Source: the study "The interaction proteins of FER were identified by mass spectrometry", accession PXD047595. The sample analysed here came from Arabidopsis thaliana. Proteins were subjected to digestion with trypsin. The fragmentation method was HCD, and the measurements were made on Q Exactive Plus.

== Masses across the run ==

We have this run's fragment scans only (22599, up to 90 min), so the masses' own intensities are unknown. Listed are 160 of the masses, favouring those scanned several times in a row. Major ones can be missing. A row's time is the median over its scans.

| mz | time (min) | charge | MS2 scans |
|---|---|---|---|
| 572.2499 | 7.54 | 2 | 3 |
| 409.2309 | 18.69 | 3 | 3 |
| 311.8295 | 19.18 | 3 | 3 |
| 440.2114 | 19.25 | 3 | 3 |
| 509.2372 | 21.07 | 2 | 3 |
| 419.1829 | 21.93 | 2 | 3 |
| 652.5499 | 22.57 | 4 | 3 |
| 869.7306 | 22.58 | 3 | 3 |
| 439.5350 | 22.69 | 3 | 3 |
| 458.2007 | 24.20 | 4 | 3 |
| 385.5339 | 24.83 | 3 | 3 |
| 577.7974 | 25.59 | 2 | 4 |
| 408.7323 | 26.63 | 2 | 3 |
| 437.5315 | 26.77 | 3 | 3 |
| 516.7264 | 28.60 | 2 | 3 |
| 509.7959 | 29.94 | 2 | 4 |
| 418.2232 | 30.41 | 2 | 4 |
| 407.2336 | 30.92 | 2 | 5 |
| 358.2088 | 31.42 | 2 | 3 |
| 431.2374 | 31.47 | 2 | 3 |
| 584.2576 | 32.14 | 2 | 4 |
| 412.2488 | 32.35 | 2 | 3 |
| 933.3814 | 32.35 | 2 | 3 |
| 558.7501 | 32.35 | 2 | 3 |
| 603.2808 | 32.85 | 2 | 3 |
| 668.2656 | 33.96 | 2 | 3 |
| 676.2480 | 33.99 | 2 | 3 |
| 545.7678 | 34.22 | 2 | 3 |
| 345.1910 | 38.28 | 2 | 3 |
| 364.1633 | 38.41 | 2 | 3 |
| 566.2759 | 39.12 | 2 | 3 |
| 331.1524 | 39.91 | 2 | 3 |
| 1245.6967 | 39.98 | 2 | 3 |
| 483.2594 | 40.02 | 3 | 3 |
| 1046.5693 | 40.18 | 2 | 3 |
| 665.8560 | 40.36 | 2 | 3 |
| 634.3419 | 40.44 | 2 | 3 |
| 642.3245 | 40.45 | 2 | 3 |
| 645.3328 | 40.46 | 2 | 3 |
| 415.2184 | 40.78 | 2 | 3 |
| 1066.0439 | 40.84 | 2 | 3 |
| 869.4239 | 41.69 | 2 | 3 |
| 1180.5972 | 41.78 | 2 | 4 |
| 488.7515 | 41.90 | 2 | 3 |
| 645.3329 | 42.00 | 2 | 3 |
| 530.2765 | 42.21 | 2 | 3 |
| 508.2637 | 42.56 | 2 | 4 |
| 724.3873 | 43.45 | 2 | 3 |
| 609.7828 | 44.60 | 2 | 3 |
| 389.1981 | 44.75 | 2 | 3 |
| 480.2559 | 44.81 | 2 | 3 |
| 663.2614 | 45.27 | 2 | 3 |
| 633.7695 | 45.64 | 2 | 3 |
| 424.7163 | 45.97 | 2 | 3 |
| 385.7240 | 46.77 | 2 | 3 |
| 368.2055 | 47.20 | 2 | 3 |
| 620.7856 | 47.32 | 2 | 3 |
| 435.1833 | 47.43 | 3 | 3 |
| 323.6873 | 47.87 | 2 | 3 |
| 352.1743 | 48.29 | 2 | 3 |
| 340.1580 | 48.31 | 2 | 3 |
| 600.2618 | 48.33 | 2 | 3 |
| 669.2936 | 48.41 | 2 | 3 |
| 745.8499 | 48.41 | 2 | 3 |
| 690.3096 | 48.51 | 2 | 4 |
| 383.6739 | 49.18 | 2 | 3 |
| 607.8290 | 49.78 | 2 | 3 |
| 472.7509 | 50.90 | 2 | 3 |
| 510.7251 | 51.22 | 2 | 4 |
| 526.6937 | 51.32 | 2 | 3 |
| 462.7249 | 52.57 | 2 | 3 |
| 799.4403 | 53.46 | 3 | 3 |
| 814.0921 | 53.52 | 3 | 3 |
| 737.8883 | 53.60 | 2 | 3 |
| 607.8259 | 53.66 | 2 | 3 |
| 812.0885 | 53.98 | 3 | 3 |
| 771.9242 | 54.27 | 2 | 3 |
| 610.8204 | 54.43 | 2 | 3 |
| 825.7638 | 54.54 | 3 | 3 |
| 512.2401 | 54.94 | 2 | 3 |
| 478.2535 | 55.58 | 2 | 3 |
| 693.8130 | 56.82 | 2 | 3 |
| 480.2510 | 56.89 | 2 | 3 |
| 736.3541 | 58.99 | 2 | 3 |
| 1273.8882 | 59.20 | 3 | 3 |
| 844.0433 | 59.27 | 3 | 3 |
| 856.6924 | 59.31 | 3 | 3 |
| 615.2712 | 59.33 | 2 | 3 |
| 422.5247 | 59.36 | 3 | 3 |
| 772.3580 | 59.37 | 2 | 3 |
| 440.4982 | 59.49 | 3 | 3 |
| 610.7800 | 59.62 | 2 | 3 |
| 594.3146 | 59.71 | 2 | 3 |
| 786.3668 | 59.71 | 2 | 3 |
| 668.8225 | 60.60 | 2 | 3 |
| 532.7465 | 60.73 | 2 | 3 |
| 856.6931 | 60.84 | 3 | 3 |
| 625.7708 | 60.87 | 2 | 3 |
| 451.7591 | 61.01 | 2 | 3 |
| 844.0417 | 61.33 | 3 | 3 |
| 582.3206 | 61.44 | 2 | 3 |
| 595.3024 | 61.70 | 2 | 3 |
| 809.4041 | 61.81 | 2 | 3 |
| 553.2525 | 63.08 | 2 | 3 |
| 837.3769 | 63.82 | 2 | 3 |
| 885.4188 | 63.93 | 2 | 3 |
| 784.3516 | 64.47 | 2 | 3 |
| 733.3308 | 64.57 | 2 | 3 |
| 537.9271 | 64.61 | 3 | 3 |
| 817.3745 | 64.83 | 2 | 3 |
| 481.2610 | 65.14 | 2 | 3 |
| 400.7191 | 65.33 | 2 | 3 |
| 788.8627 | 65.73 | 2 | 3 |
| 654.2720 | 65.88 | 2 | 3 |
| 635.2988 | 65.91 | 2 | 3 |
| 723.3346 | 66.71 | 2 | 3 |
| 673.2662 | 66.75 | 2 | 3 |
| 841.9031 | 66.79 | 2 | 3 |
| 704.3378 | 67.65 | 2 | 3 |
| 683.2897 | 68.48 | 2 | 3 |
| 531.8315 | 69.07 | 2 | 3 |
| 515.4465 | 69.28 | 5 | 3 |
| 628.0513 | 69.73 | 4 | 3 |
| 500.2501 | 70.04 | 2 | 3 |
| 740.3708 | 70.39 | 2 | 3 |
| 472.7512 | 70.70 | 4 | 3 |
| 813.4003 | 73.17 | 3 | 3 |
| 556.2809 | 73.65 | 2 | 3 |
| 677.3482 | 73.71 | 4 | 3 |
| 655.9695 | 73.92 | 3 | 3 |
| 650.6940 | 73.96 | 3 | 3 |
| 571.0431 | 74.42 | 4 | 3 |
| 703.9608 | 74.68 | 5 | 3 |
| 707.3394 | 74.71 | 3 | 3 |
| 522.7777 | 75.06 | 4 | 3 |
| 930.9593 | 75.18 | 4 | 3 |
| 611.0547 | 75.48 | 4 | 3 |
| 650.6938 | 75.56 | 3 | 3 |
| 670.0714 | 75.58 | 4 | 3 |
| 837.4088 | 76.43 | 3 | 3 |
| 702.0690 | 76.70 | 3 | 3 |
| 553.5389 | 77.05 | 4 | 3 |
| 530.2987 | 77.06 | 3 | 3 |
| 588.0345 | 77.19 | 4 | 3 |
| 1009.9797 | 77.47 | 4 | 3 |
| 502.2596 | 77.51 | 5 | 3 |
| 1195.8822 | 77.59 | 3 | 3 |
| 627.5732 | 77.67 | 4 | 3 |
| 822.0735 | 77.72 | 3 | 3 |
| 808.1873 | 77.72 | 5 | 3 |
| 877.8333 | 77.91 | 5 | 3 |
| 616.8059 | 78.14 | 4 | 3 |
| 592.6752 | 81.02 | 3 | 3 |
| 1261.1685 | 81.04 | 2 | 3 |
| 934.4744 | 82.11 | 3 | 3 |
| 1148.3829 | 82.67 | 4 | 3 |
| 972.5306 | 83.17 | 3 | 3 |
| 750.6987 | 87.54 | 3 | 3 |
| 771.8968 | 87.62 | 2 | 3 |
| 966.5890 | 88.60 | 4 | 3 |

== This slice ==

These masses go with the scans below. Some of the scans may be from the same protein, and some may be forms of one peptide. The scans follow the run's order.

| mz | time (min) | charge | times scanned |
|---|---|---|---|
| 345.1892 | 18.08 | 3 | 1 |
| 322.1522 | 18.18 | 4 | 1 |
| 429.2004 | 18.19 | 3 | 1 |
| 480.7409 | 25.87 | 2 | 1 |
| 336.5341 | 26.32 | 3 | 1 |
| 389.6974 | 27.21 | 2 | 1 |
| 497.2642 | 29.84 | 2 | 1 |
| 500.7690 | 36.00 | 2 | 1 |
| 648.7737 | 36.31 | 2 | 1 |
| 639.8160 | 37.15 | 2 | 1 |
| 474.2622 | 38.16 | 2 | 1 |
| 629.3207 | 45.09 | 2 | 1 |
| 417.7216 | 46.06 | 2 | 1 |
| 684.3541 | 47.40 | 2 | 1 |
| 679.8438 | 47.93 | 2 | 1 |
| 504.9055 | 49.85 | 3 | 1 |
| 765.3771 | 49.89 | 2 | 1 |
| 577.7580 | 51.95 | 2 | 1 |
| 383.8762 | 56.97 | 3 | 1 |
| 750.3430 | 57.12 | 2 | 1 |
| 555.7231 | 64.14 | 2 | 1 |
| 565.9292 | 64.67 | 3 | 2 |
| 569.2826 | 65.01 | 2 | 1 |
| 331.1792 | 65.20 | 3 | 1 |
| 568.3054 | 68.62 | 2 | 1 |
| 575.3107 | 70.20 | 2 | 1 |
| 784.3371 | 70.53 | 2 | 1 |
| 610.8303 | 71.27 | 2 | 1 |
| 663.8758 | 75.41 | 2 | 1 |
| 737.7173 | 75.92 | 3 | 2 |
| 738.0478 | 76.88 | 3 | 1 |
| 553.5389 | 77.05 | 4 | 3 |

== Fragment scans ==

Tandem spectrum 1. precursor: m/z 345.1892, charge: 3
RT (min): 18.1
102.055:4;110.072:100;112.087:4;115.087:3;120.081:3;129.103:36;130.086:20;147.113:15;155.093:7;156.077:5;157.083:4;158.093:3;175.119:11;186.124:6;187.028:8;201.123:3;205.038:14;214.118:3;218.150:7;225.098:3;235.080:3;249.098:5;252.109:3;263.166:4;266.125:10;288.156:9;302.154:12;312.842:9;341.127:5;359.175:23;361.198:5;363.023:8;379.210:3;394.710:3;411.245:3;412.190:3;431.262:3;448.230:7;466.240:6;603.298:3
Proposed peptides:
* HQLSHNVAK (prob. 99%)
Assignments: 110.072 = H immonium, 129.103 = y1-H2O, 359.175 = b6^2, 130.086 = y1-NH3, 147.113 = y1, 302.154 = b5^2, 266.125 = b2, 218.150 = y2, 448.230 = b4-H2O, 186.124 = internal-NV-CO, 466.240 = b4, 249.098 = b2-NH3, 361.198 = b3-H2O, 201.123 = y2-NH3, 603.298 = b5, 225.098 = internal-SH, 252.109 = internal-HN, 431.262 = y4, 379.210 = b3, 214.118 = internal-NV

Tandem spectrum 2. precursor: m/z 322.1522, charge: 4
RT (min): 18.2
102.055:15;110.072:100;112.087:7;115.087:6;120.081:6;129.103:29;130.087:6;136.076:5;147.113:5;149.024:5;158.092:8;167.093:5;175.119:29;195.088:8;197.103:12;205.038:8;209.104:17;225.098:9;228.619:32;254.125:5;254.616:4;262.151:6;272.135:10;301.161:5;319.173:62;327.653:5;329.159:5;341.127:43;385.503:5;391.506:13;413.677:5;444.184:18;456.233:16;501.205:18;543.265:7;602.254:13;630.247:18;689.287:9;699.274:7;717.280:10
Proposed peptides:
* LGRDDGESHGSR (prob. 99%)
Assignments: 110.072 = H immonium, 319.173 = y3, 228.619 = y4^2, 175.119 = y1, 444.184 = internal-GRDD, 456.233 = y4, 102.055 = E immonium, 391.506 = y11^3, 197.103 = internal-SH-CO, 272.135 = y5^2, 225.098 = internal-SH, 195.088 = internal-HG, 158.092 = y1-NH3, 112.087 = R-NH3 immonium, 543.265 = y5, 262.151 = y2, 413.677 = y8-H2O^2, 301.161 = y3-H2O, 327.653 = y6-H2O^2, 329.159 = internal-GRD, 167.093 = internal-HG-CO

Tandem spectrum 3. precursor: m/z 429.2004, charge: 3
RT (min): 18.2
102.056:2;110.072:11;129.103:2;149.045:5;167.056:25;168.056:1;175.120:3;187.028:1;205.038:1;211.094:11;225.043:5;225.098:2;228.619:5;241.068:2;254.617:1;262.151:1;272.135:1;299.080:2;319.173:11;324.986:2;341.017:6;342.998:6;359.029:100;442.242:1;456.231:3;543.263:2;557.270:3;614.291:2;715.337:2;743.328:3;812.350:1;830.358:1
Same neutral mass as scan 2, in a different charge state and at about the same time. Recurring here: scan 2's y1, y2, y3, y4, y4^2, y5 and y5^2.
Proposed peptides:
* LGRDDGESHGSR (prob. 99%)
Assignments: 110.072 = H immonium, 319.173 = y3, 228.619 = y4^2, 175.120 = y1, 456.231 = y4, 557.270 = b5, 743.328 = b7, 715.337 = a7, 543.263 = y5, 614.291 = b6, 102.056 = E immonium, 272.135 = y5^2, 830.358 = b8, 812.350 = b8-H2O, 442.242 = b4, 262.151 = y2

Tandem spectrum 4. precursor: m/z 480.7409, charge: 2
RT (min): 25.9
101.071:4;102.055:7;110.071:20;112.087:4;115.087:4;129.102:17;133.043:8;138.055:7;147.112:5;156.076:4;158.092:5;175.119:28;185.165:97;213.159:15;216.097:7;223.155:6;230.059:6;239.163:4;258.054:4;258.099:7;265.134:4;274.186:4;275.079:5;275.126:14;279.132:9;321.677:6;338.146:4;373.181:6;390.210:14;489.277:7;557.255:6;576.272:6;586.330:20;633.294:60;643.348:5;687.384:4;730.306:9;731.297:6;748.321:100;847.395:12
Proposed peptides:
* LVDGGESQR (prob. 99%)
Assignments: 748.321 = y7, 185.165 = a2, 633.294 = y6, 175.119 = y1, 213.159 = b2, 390.210 = y3, 847.395 = y8, 730.306 = y7-H2O, 102.055 = E immonium, 216.097 = internal-SQ, 373.181 = y3-NH3, 576.272 = y5, 731.297 = y7-NH3, 158.092 = y1-NH3, 112.087 = R-NH3 immonium, 101.071 = Q immonium

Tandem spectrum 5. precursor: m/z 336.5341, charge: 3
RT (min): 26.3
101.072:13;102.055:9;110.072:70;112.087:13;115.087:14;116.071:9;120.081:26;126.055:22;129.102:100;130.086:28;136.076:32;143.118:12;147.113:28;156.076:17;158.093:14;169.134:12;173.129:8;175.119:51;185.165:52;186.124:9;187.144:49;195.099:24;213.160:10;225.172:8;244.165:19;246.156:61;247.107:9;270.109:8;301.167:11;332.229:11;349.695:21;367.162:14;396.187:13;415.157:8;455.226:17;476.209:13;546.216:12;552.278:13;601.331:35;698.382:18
Proposed peptides:
* IVPPPGDGKK (prob. 99%)
Assignments: 129.102 = y1-H2O, 185.165 = a2, 601.331 = y6, 147.113 = y1, 130.086 = y1-NH3, 349.695 = y7^2, 698.382 = y7, 455.226 = internal-PGDGK, 367.162 = internal-PPGD, 552.278 = internal-PPGDGK, 332.229 = y3, 301.167 = y6^2, 213.160 = b2, 270.109 = internal-PGD

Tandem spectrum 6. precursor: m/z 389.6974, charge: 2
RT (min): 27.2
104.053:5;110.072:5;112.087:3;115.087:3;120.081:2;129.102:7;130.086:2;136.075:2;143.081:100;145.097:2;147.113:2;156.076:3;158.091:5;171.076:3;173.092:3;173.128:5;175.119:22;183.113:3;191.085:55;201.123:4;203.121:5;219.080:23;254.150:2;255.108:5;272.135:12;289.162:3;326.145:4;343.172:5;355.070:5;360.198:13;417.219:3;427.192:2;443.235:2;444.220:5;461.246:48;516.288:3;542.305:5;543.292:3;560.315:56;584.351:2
Proposed peptides:
* SMVTANR (prob. 99%)
Assignments: 560.315 = y5, 191.085 = a2, 461.246 = y4, 219.080 = b2, 175.119 = y1, 360.198 = y3, 272.135 = y2-NH3, 173.128 = internal-VT-CO, 343.172 = y3-NH3, 158.091 = y1-NH3, 104.053 = M immonium, 542.305 = y5-H2O, 444.220 = y4-NH3, 201.123 = internal-VT, 112.087 = R-NH3 immonium, 543.292 = y5-NH3, 173.092 = internal-TA, 183.113 = internal-VT-H2O, 289.162 = y2, 145.097 = internal-TA-CO, 443.235 = y4-H2O

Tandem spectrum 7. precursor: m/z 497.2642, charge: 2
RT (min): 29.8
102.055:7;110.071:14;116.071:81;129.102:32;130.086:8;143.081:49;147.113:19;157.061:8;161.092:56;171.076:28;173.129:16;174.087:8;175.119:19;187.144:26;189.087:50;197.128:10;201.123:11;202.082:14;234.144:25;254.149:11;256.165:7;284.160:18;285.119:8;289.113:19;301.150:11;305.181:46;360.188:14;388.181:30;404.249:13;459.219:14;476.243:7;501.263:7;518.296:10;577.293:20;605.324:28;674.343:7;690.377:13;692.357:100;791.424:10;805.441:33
Proposed peptides:
* STISSNVASK (prob. 99%)
Assignments: 692.357 = y7, 161.092 = a2, 189.087 = b2, 305.181 = y3, 805.441 = y8, 129.102 = y1-H2O, 388.181 = internal-SSNV, 605.324 = y6, 171.076 = b2-H2O, 234.144 = y2, 289.113 = internal-SSN, 147.113 = y1, 284.160 = b3-H2O, 173.129 = internal-IS-CO, 202.082 = internal-SN, 404.249 = y4, 301.150 = internal-SNV, 201.123 = internal-IS, 518.296 = y5, 174.087 = internal-SN-CO, 130.086 = y1-NH3, 674.343 = y7-H2O, 501.263 = y5-NH3

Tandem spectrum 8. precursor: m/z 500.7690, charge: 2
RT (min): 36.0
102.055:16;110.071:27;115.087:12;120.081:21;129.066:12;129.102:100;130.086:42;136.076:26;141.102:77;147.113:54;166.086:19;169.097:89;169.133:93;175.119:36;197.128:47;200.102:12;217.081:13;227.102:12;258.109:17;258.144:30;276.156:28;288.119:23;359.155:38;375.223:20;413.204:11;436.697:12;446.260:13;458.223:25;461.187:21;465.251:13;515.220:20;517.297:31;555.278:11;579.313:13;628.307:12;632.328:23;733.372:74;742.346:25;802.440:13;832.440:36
Proposed peptides:
* APVTDAAVEK (prob. 99%)
Assignments: 129.102 = y1-H2O, 169.133 = internal-PV-CO, 169.097 = b2, 141.102 = a2, 733.372 = y7, 147.113 = y1, 197.128 = internal-PV, 130.086 = y1-NH3, 359.155 = internal-TDAA, 832.440 = y8, 517.297 = y5, 258.144 = y2-H2O, 276.156 = y2, 288.119 = internal-TDA, 632.328 = y6, 375.223 = y3, 258.109 = internal-DAA, 102.055 = E immonium, 446.260 = y4, 465.251 = y9^2, 217.081 = internal-TD, 555.278 = b6, 413.204 = internal-PVTD

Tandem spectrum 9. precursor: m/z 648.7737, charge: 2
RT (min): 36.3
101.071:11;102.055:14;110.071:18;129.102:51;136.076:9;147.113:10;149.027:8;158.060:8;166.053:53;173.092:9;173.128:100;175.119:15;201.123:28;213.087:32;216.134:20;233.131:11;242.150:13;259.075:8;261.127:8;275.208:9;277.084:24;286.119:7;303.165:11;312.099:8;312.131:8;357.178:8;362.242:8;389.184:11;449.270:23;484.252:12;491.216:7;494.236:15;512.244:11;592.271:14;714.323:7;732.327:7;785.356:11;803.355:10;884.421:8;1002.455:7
Proposed peptides:
* TVSSHPTYEEM[+15.9949] (prob. 70%)
Assignments: 173.128 = a2, 166.053 = y1, 201.123 = b2, 277.084 = y2-H2O, 110.071 = H immonium, 494.236 = b5-H2O, 102.055 = E immonium, 484.252 = a5, 512.244 = b5, 136.076 = Y immonium, 312.131 = internal-SSH, 357.178 = b4-H2O, 491.216 = internal-PTYE, 1002.455 = b9

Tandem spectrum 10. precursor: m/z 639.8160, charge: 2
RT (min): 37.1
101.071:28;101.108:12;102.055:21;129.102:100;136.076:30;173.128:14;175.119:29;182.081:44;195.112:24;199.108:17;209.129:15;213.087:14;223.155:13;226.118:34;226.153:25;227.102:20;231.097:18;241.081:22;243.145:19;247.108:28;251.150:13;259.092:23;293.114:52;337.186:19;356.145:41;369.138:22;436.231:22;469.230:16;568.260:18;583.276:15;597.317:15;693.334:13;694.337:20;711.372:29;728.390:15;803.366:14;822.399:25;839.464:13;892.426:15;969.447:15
Proposed peptides:
* KPEEINKEEY (prob. 99%)
Assignments: 293.114 = y2-H2O, 182.081 = y1, 356.145 = internal-PEE, 136.076 = Y immonium, 711.372 = b6, 226.153 = b2, 102.055 = E immonium, 694.337 = b6-NH3, 337.186 = b3-H2O, 568.260 = y4, 469.230 = internal-PEEI, 209.129 = b2-NH3, 597.317 = b5, 839.464 = b7, 101.108 = a1

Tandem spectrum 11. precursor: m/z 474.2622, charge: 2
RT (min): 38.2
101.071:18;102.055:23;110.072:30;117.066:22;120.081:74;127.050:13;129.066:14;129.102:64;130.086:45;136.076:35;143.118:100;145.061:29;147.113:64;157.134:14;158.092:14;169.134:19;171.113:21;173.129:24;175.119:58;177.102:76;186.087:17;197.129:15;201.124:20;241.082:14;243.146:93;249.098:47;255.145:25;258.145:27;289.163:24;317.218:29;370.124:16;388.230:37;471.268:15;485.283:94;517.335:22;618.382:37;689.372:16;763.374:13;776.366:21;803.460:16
Proposed peptides:
* GSGQTSLGIK (prob. 99%)
Assignments: 129.102 = y1-H2O, 147.113 = y1, 130.086 = y1-NH3, 618.382 = y6, 145.061 = b2, 317.218 = y3, 258.145 = internal-SLG, 117.066 = a2, 517.335 = y5, 101.071 = Q immonium, 803.460 = y8, 127.050 = b2-H2O

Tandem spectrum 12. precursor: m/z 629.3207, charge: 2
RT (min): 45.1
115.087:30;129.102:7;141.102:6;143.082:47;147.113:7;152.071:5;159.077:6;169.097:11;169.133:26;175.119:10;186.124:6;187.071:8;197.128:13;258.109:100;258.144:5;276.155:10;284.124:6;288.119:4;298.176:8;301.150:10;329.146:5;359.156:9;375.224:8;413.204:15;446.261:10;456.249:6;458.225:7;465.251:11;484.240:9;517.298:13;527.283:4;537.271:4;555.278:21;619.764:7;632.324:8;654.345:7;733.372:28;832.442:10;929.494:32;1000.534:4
Relative to scan 8, the neutral mass is about 257.10 Da heavier. Recurring here: scan 8's y2, y3, y4, y5, y6, y7, y8 and y9^2.
Proposed peptides:
* AADAPVTDAAVEK (prob. 99%)
Assignments: 258.109 = b3, 143.082 = b2, 929.494 = y9, 115.087 = a2, 733.372 = y7, 169.133 = internal-PV-CO, 555.278 = internal-PVTDAA, 413.204 = internal-PVTD, 517.298 = y5, 197.128 = internal-PV, 465.251 = y9^2, 169.097 = internal-AP, 832.442 = y8, 276.155 = y2, 301.150 = a4, 446.261 = y4, 484.240 = internal-PVTDA, 359.156 = internal-TDAA, 375.224 = y3, 187.071 = internal-AD, 298.176 = internal-PVT, 632.324 = y6, 147.113 = y1, 129.102 = y1-H2O, 159.077 = internal-AD-CO, 141.102 = internal-AP-CO, 456.249 = y9-H2O^2, 284.124 = internal-DAP, 258.144 = y2-H2O, 329.146 = b4, 288.119 = internal-TDA, 1000.534 = y10

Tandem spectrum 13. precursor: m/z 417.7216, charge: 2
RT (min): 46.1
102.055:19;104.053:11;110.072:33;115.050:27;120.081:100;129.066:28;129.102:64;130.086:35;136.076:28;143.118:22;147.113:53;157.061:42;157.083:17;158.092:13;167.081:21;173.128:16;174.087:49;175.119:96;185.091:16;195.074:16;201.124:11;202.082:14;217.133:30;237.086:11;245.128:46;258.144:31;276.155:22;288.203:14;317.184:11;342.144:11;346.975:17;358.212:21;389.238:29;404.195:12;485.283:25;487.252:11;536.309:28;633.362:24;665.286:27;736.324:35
Proposed peptides:
* NSPFLEK (prob. 99%)
Assignments: 120.081 = F immonium, 129.102 = y1-H2O, 147.113 = y1, 174.087 = a2, 130.086 = y1-NH3, 258.144 = y2-H2O, 389.238 = y3, 536.309 = y4, 633.362 = y5, 276.155 = y2, 358.212 = internal-PFL, 102.055 = E immonium, 202.082 = b2, 317.184 = y5^2, 487.252 = internal-PFLE

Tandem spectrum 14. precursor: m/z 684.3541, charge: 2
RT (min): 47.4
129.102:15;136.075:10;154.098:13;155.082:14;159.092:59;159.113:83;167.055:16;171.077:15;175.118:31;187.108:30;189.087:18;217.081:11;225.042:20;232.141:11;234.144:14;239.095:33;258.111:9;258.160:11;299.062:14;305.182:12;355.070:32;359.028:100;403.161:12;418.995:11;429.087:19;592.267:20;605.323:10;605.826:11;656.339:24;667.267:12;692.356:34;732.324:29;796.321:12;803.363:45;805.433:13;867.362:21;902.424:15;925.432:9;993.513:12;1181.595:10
Relative to scan 7, the neutral mass is about 374.18 Da heavier. The peaks in common include that scan's y2, y3, y6, y7 and y8.
Proposed peptides:
* SVTSSTISSNVASK (prob. 99%)
Assignments: 159.113 = a2, 692.356 = y7, 187.108 = b2, 129.102 = y1-H2O, 234.144 = y2, 805.433 = y8, 305.182 = y3, 993.513 = y10, 1181.595 = y12, 605.323 = y6

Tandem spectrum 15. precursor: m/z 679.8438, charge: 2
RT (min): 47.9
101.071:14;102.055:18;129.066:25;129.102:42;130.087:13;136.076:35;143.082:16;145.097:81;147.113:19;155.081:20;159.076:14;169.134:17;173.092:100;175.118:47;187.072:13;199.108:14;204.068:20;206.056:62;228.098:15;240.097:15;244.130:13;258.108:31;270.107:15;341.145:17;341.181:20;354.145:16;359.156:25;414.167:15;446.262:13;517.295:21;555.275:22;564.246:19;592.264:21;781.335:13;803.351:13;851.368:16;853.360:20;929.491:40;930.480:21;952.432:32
Against scan 12, the neutral mass is about 101.05 Da heavier. Shared peaks include scan 12's y1, y4, y5 and y9. Moved by the same mass: scan 12's b2 to 244.130 (b3 here), b3 to 359.156 (b4 here).
Proposed peptides:
* TAADAPVTDAAVEK (prob. 99%)
Assignments: 173.092 = b2, 145.097 = a2, 129.102 = y1-H2O, 929.491 = y9, 258.108 = internal-AAD, 359.156 = b4, 555.275 = internal-PVTDAA, 517.295 = y5, 155.081 = b2-H2O, 147.113 = y1, 102.055 = E immonium, 341.145 = b4-H2O, 244.130 = b3, 130.087 = y1-NH3, 446.262 = y4

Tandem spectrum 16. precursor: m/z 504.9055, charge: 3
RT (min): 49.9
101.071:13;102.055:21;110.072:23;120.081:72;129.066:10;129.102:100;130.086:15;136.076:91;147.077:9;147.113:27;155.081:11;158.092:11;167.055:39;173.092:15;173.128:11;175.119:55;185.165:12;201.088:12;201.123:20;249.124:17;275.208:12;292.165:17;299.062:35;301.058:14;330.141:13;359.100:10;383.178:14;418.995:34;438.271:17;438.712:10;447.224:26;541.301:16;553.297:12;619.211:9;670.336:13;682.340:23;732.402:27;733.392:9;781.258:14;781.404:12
Proposed peptides:
* NNM[+15.9949]QDLVEDYKK (prob. 99%)
Assignments: 129.102 = y1-H2O, 136.076 = Y immonium, 147.113 = y1, 682.340 = y5, 102.055 = E immonium, 438.271 = y3, 130.086 = y1-NH3, 101.071 = Q immonium, 553.297 = y4, 781.404 = y6, 275.208 = y2, 359.100 = b3-NH3, 619.211 = b5

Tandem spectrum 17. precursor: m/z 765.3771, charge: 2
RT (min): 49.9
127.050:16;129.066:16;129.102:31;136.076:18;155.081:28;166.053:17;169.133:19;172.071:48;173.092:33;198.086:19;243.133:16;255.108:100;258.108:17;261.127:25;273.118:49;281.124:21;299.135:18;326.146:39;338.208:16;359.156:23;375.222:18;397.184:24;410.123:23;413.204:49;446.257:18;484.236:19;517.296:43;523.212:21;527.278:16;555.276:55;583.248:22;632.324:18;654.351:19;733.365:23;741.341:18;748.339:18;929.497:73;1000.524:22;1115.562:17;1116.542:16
Relative to scan 15, the neutral mass is about 171.07 Da heavier. Recurring here: that scan's y4, y5 and y9.
Proposed peptides:
* GNTAADAPVTDAAVEK (prob. 99%)
Assignments: 255.108 = b3-H2O, 929.497 = y9, 555.276 = internal-PVTDAA, 273.118 = b3, 413.204 = internal-PVTD, 172.071 = b2, 517.296 = y5, 326.146 = b4-H2O, 173.092 = internal-TA, 129.102 = y1-H2O, 155.081 = internal-TA-H2O, 397.184 = b5-H2O, 733.365 = y7, 359.156 = internal-TAAD, 1000.524 = y10, 583.248 = b7-H2O, 484.236 = internal-PVTDA, 446.257 = y4, 375.222 = y3, 632.324 = y6, 258.108 = internal-AAD, 1115.562 = y11

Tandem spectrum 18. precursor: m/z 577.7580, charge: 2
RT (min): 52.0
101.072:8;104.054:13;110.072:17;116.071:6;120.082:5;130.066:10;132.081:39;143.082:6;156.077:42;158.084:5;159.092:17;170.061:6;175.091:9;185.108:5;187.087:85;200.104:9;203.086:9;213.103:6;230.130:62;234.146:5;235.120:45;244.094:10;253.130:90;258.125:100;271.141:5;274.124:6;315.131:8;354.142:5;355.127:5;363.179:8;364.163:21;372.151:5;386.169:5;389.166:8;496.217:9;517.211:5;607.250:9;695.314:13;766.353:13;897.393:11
Proposed peptides:
* AWMAAQDQPH (prob. 99%)
Assignments: 258.125 = b2, 253.130 = y2, 230.130 = a2, 235.120 = y2-H2O, 156.077 = y1, 364.163 = y3-NH3, 159.092 = W immonium, 110.072 = H immonium, 766.353 = y7, 695.314 = y6, 104.054 = M immonium, 897.393 = y8, 244.094 = internal-QD, 496.217 = y4, 175.091 = internal-MA-CO, 203.086 = internal-MA, 200.104 = internal-AQ, 607.250 = y5-NH3, 315.131 = internal-AQD, 363.179 = y3-H2O, 101.072 = Q immonium, 389.166 = b3, 274.124 = internal-MAA, 143.082 = internal-AA, 386.169 = internal-AAQD, 372.151 = internal-QDQ, 271.141 = internal-AAQ

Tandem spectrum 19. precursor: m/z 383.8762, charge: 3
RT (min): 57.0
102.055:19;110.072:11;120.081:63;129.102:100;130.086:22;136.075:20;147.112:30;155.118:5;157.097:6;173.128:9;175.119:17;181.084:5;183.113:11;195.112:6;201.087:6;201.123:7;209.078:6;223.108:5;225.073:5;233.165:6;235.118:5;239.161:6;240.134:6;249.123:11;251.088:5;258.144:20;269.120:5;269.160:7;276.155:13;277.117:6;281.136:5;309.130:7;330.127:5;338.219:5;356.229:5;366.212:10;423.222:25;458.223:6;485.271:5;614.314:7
Proposed peptides:
* GVKAEEIFEK (prob. 99%)
Assignments: 129.102 = a2, 120.081 = F immonium, 147.112 = y1, 423.222 = y3, 130.086 = y1-NH3, 258.144 = y2-H2O, 102.055 = E immonium, 276.155 = y2, 249.123 = internal-FE-CO, 614.314 = b6, 157.097 = b2, 458.223 = internal-KAEE, 277.117 = internal-FE, 201.087 = internal-AE, 330.127 = internal-AEE, 485.271 = b5, 356.229 = b4, 338.219 = b4-H2O

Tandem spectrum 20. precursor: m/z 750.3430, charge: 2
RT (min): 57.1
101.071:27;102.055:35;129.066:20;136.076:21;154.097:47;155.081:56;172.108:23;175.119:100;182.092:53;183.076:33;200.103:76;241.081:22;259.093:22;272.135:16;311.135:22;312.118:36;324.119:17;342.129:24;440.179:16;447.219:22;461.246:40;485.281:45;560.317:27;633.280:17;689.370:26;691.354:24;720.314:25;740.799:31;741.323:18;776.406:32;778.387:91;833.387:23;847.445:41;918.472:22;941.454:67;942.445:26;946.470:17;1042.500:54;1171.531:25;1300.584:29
Compared with scan 6, this peptide measures about 721.29 Da heavier. Recurring here: that scan's y1, y4 and y5.
Proposed peptides:
* QAEETYSMVTANR (prob. 99%)
Assignments: 175.119 = y1, 778.387 = y7, 200.103 = b2, 941.454 = y8, 1042.500 = y9, 182.092 = b2-H2O, 461.246 = y4, 312.118 = b3-NH3, 102.055 = E immonium, 183.076 = b2-NH3, 1300.584 = y11, 101.071 = a1, 560.317 = y5, 1171.531 = y10, 691.354 = y6, 172.108 = a2, 311.135 = b3-H2O, 241.081 = internal-EE-H2O, 259.093 = internal-EE, 136.076 = Y immonium, 440.179 = b4-H2O, 272.135 = y2-NH3

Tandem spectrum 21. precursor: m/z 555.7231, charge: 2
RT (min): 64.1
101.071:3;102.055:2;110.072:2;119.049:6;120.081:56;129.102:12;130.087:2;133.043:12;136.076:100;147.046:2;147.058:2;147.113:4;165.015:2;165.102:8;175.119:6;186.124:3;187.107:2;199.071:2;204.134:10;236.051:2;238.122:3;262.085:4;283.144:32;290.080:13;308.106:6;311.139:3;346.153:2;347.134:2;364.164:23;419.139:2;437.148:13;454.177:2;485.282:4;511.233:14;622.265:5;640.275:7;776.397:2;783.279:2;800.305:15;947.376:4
Proposed peptides:
* YFC[+57.0215]EFC[+57.0215]GK (prob. 99%)
Assignments: 136.076 = Y immonium, 120.081 = F immonium, 283.144 = a2, 364.164 = y3, 800.305 = y6, 511.233 = y4, 290.080 = internal-C[+57.0215]E, 437.148 = internal-FC[+57.0215]E, 133.043 = C(cam) immonium, 129.102 = y1-H2O, 204.134 = y2, 640.275 = y5, 308.106 = internal-FC[+57.0215], 622.265 = y5-H2O, 147.113 = y1, 262.085 = internal-C[+57.0215]E-CO, 947.376 = y7, 186.124 = y2-H2O, 311.139 = b2, 130.087 = y1-NH3, 346.153 = y3-H2O, 347.134 = y3-NH3, 419.139 = internal-FC[+57.0215]E-H2O, 187.107 = y2-NH3, 102.055 = E immonium, 783.279 = y6-NH3

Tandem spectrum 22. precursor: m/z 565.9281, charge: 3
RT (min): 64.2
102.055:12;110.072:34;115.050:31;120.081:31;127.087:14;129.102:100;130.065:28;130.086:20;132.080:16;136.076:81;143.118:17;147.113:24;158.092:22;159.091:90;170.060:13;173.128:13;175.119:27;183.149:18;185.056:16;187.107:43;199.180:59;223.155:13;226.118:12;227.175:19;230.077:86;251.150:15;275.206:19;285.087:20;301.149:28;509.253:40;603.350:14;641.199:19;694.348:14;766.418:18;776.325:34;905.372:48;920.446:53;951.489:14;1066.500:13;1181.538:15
Proposed peptides:
* GGDVWDDGGAYDNVKK (prob. 90%)
Assignments: 129.102 = y1-H2O, 159.091 = W immonium, 230.077 = b3, 136.076 = Y immonium, 115.050 = b2, 147.113 = y1, 130.086 = y1-NH3, 275.206 = y2, 766.418 = y6, 1181.538 = y11, 603.350 = y5, 951.489 = y9, 1066.500 = y10

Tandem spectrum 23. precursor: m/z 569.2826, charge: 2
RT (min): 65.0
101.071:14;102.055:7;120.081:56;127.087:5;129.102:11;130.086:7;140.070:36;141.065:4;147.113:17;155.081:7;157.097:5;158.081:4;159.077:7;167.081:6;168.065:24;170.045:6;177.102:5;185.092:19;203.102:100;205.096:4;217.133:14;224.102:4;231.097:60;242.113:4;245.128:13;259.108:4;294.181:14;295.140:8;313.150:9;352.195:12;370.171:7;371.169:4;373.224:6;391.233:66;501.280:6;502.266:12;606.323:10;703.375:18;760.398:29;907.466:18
Proposed peptides:
* TEFGPSQPFK (prob. 99%)
Assignments: 203.102 = a2, 391.233 = y3, 231.097 = b2, 120.081 = F immonium, 760.398 = y7, 185.092 = internal-PS, 907.466 = y8, 703.375 = y6, 147.113 = y1, 101.071 = Q immonium, 294.181 = y2, 217.133 = internal-PF-CO, 245.128 = internal-PF, 502.266 = y4-NH3, 352.195 = y6^2, 129.102 = y1-H2O, 606.323 = y5, 313.150 = internal-PSQ, 295.140 = internal-PSQ-H2O, 102.055 = E immonium, 155.081 = internal-GP, 130.086 = y1-NH3, 370.171 = internal-GPSQ, 501.280 = y4-H2O, 167.081 = internal-PS-H2O, 373.224 = y3-H2O, 127.087 = internal-GP-CO, 177.102 = internal-FG-CO, 157.097 = internal-PS-CO, 242.113 = internal-GPS, 205.096 = internal-FG, 224.102 = internal-GPS-H2O

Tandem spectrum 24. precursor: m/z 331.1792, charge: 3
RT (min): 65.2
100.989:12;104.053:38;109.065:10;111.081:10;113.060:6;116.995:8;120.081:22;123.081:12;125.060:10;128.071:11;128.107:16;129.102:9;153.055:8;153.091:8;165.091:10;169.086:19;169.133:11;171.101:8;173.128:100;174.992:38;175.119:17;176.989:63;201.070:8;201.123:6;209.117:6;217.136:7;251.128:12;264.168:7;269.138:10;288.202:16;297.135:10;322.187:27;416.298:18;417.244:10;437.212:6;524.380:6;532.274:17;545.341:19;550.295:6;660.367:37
Proposed peptides:
* SIMDELRK (prob. 98%)
Assignments: 173.128 = a2, 104.053 = M immonium, 660.367 = y5, 545.341 = y4, 416.298 = y3, 129.102 = y1-H2O, 264.168 = y4-H2O^2, 201.123 = b2

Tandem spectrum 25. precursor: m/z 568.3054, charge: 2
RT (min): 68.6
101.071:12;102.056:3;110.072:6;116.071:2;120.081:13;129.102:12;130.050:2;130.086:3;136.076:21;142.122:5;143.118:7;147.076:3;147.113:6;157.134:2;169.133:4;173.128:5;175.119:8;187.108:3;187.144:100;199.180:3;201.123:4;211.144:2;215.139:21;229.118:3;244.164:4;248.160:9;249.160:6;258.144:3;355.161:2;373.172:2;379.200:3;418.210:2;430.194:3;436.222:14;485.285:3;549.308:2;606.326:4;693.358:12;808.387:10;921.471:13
Proposed peptides:
* TIIDSGIGMTK (prob. 99%)
Assignments: 187.144 = a2, 215.139 = b2, 436.222 = y4, 921.471 = y9, 129.102 = y1-H2O, 693.358 = y7, 808.387 = y8, 248.160 = y2, 147.113 = y1, 201.123 = internal-ID-CO, 606.326 = y6, 130.086 = y1-NH3, 379.200 = y3, 229.118 = internal-ID, 258.144 = internal-SGI, 373.172 = internal-IDSG, 418.210 = y4-H2O, 549.308 = y5

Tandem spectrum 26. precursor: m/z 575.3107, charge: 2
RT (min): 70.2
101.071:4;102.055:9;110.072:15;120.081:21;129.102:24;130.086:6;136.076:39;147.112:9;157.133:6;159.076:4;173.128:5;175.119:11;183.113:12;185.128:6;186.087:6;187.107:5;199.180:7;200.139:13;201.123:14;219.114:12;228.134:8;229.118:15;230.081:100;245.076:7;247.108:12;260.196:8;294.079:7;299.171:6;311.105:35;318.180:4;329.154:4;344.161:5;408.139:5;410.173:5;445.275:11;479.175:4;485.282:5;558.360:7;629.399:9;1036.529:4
Proposed peptides:
* IDEYAIGQLK (prob. 99%)
Assignments: 136.076 = Y immonium, 129.102 = y1-H2O, 229.118 = b2, 201.123 = a2, 445.275 = y4, 147.112 = y1, 629.399 = y6, 102.055 = E immonium, 260.196 = y2, 558.360 = y5, 130.086 = y1-NH3, 299.171 = internal-IGQ, 408.139 = internal-DEY, 1036.529 = y9, 479.175 = internal-DEYA, 101.071 = Q immonium

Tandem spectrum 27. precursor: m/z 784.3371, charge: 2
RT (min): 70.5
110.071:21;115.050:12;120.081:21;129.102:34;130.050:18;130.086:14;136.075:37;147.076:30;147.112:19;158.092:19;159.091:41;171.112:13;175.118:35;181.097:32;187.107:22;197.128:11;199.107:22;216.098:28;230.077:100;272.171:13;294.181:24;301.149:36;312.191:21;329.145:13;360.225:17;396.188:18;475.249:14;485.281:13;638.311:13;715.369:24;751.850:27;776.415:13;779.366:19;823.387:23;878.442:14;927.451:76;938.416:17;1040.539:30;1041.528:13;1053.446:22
Compared with scan 22, the neutral mass is about 128.10 Da lighter. The peaks in common include scan 22's b2, b3 and y1. Moved by the same mass: that scan's y5 to 475.249 (y4 here), y6 to 638.311 (y5 here), y9 to 823.387 (y8 here), y10 to 938.416 (y9 here), y11 to 1053.446 (y10 here).
Proposed peptides:
* GGDVWDDGGAYDNVK (prob. 99%)
Assignments: 230.077 = b3, 159.091 = W immonium, 136.075 = Y immonium, 301.149 = a4, 129.102 = y1-H2O, 823.387 = y8, 1053.446 = y10, 147.112 = y1, 938.416 = y9, 360.225 = y3, 475.249 = y4, 130.086 = y1-NH3, 638.311 = y5, 329.145 = b4, 115.050 = b2

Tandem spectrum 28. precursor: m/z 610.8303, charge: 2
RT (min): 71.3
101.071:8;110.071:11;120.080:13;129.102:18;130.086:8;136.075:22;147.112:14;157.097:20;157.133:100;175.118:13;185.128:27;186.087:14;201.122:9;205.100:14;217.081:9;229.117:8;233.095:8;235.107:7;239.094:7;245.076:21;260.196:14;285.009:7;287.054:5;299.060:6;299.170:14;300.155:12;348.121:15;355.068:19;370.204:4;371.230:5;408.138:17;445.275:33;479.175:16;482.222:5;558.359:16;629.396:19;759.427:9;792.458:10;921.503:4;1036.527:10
Against scan 26, this peptide measures about 71.04 Da heavier. Recurring here: that scan's y1, y2, y4, y5, y6 and y9. Shifted by that mass: that scan's b2 to 300.155 (b3 here).
Proposed peptides:
* AIDEYAIGQLK (prob. 99%)
Assignments: 157.133 = a2, 445.275 = y4, 185.128 = b2, 136.075 = Y immonium, 245.076 = internal-DE, 629.396 = y6, 129.102 = y1-H2O, 408.138 = internal-DEY, 479.175 = internal-DEYA, 558.359 = y5, 260.196 = y2, 299.170 = internal-IGQ, 147.112 = y1, 186.087 = internal-GQ, 300.155 = b3, 792.458 = y7, 1036.527 = y9, 217.081 = internal-DE-CO, 201.122 = internal-ID-CO, 229.117 = internal-ID, 101.071 = Q immonium, 130.086 = y1-NH3, 235.107 = internal-YA, 371.230 = y3-NH3, 921.503 = y8

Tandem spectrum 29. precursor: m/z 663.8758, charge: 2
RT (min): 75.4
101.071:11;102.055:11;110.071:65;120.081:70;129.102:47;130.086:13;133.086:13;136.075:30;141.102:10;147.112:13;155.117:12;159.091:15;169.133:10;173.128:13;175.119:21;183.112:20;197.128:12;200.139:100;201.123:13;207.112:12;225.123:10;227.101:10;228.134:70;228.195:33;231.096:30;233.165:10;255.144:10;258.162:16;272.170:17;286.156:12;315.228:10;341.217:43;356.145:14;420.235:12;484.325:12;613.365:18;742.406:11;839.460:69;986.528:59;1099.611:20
Proposed peptides:
* NLIFPEEVLPR (prob. 99%)
Assignments: 200.139 = a2, 228.134 = b2, 120.081 = F immonium, 839.460 = y7, 986.528 = y8, 341.217 = b3, 175.119 = y1, 1099.611 = y9, 613.365 = y5, 272.170 = y2, 356.145 = internal-PEE, 484.325 = y4, 420.235 = y7^2, 742.406 = y6, 102.055 = E immonium, 227.101 = internal-PE, 255.144 = y2-NH3

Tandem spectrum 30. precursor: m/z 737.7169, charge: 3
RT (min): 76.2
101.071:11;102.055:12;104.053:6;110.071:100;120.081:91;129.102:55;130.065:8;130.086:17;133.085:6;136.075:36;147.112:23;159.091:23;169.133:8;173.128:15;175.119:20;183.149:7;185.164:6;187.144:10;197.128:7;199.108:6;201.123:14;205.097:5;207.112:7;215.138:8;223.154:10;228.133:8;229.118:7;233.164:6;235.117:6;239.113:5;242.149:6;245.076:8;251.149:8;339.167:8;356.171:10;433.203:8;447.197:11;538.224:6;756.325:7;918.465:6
Proposed peptides:
* FGHIEGDHLTLLNVYHAFK (prob. 60%)
Assignments: 110.071 = H immonium, 120.081 = F immonium, 129.102 = y1-H2O, 136.075 = Y immonium, 147.112 = y1, 130.086 = y1-NH3, 102.055 = E immonium, 447.197 = b8^2, 356.171 = internal-HAF, 187.144 = internal-LT-CO, 223.154 = internal-HI-CO, 228.133 = internal-LN, 251.149 = internal-HI, 215.138 = internal-LT, 197.128 = internal-LT-H2O, 756.325 = b7, 205.097 = b2

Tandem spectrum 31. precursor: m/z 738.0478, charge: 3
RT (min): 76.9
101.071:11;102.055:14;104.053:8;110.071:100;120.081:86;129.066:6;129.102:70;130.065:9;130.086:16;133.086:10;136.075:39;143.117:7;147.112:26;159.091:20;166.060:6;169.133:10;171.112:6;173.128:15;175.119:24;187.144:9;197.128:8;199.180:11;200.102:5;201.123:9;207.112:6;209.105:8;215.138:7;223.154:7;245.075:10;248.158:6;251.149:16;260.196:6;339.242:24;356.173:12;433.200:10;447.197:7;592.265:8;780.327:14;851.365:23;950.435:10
Proposed peptides:
* FGHIEGDHLTLLNVYHAFK with an M+1 precursor (prob. 45%)
* MVSEFKVNPDNVTYNTILK (prob. 15%)
* FGHIEGDHLTLLN[+0.9840]VYHAFK (prob. 10%)
Assignments (first sequence): 110.071 = H immonium, 120.081 = F immonium, 129.102 = y1-H2O, 136.075 = Y immonium, 147.112 = y1, 130.086 = y1-NH3, 102.055 = E immonium, 356.173 = internal-HAF, 447.197 = b8^2

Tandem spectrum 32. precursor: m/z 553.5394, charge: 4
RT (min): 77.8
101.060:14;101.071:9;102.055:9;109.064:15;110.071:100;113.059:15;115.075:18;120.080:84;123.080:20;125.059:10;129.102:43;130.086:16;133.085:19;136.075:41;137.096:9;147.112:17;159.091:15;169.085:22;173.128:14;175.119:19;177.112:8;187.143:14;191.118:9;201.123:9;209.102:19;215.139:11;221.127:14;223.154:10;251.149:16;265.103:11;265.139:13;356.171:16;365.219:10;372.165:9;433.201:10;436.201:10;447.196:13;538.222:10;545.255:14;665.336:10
Proposed peptides:
* FGHIEGDHLTLLNVYHAFK (prob. 60%)
Assignments: 110.071 = H immonium, 120.080 = F immonium, 129.102 = y1-H2O, 136.075 = Y immonium, 209.102 = internal-HA, 147.112 = y1, 251.149 = internal-HI, 130.086 = y1-NH3, 356.171 = internal-HAF, 545.255 = b10-H2O^2, 187.143 = internal-LT-CO, 447.196 = b8^2, 215.139 = internal-LT, 223.154 = internal-HI-CO, 665.336 = y5, 365.219 = y3, 102.055 = E immonium, 372.165 = internal-YHA

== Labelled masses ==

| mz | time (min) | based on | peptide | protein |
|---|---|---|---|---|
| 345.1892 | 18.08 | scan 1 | HQLSHNVAK | CBR1 |
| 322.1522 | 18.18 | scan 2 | LGRDDGESHGSR | RZ1C |
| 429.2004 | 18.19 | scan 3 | LGRDDGESHGSR | RZ1C |
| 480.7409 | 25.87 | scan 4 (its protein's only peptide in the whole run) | LVDGGESQR | AXS1 (or a close relative) (rests on one peptide) |
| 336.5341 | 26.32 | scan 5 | IVPPPGDGKK | SBE2.2 |
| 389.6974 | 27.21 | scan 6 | SMVTANR | psbD |
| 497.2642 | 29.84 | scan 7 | STISSNVASK | KRT2 of Homo sapiens (or a close relative), a contaminant |
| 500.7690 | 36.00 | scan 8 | APVTDAAVEK | At1g06760 |
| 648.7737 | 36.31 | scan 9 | TVSSHPTYEEM[+15.9949] (uncertain) | At1g06760, if the peptide is right |
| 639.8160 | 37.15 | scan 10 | KPEEINKEEY | HSP90-2 (or a close relative) |
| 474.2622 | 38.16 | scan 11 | GSGQTSLGIK | PAB1 (or a close relative) |
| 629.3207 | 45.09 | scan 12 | AADAPVTDAAVEK | At1g06760 |
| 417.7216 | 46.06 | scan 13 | NSPFLEK | HSP90-2 (or a close relative) |
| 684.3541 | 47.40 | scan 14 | SVTSSTISSNVASK | KRT2 of Homo sapiens (or a close relative), a contaminant |
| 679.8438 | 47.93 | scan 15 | TAADAPVTDAAVEK | At1g06760 |
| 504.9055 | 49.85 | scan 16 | NNM[+15.9949]QDLVEDYKK | KRT2 of Homo sapiens (or a close relative), a contaminant |
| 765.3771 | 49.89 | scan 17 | GNTAADAPVTDAAVEK | At1g06760 |
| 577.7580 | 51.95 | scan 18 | AWMAAQDQPH | psbD |
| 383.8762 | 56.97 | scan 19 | GVKAEEIFEK | SAHH1 |
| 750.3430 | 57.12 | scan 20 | QAEETYSMVTANR | psbD |
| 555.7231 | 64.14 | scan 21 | YFC[+57.0215]EFC[+57.0215]GK | RPL37AC (or a close relative) |
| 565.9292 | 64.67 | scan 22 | GGDVWDDGGAYDNVKK | JAL35 |
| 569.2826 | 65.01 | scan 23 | TEFGPSQPFK | SAHH1 |
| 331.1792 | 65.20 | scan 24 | SIMDELRK | HSP90-2 (or a close relative) |
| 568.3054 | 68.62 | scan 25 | TIIDSGIGMTK | HSP90-2 (or a close relative) |
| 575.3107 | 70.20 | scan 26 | IDEYAIGQLK | HSP90-2 (or a close relative) |
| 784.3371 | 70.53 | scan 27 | GGDVWDDGGAYDNVK | JAL35 |
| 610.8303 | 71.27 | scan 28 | AIDEYAIGQLK | HSP90-2 (or a close relative) |
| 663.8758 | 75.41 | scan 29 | NLIFPEEVLPR | psbD |
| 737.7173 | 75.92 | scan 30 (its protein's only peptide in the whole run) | FGHIEGDHLTLLNVYHAFK (uncertain) | At3g62310, if the peptide is right (rests on one peptide) |
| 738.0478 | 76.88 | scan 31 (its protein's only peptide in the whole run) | FGHIEGDHLTLLNVYHAFK with an M+1 precursor (only a guess) | At3g62310, if the peptide is right (rests on one peptide) |
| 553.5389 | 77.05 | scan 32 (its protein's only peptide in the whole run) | FGHIEGDHLTLLNVYHAFK (uncertain) | At3g62310, if the peptide is right (rests on one peptide) |

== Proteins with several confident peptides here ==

- Scans 6, 18, 20 and 29: 4 peptides of Photosystem II D2 protein (psbD, P56761). These scans cover residues 240-252, 328-337 and 339-349 of its 353 residues.
- Scans 7, 14 and 16: 3 peptides of Keratin, type II cytoskeletal 2 epidermal (KRT2, P35908, Homo sapiens), a common contaminant. These scans cover residues 255-266 and 502-515 of its 639 residues.
- Scans 8, 12, 15 and 17: 4 peptides of Histone H1.1 (At1g06760, P26568). These scans cover residues 14-29 of its 274 residues. Scan 9 may belong here too.
- Scans 10, 13, 24, 25, 26 and 28: 6 peptides of Heat shock protein 90-2 (HSP90-2, P55737). These scans cover residues 77-87, 271-280, 475-481, 495-505 and 612-619 of its 699 residues. Each could also come from a close relative.
- Scans 19 and 23: 2 peptides of Adenosylhomocysteinase 1 (SAHH1, O23255). These scans cover residues 44-53 and 150-159 of its 485 residues.
- Scans 22 and 27: 2 peptides of Jacalin-related lectin 35 (JAL35, O04309). These scans cover residues 166-181 of its 451 residues.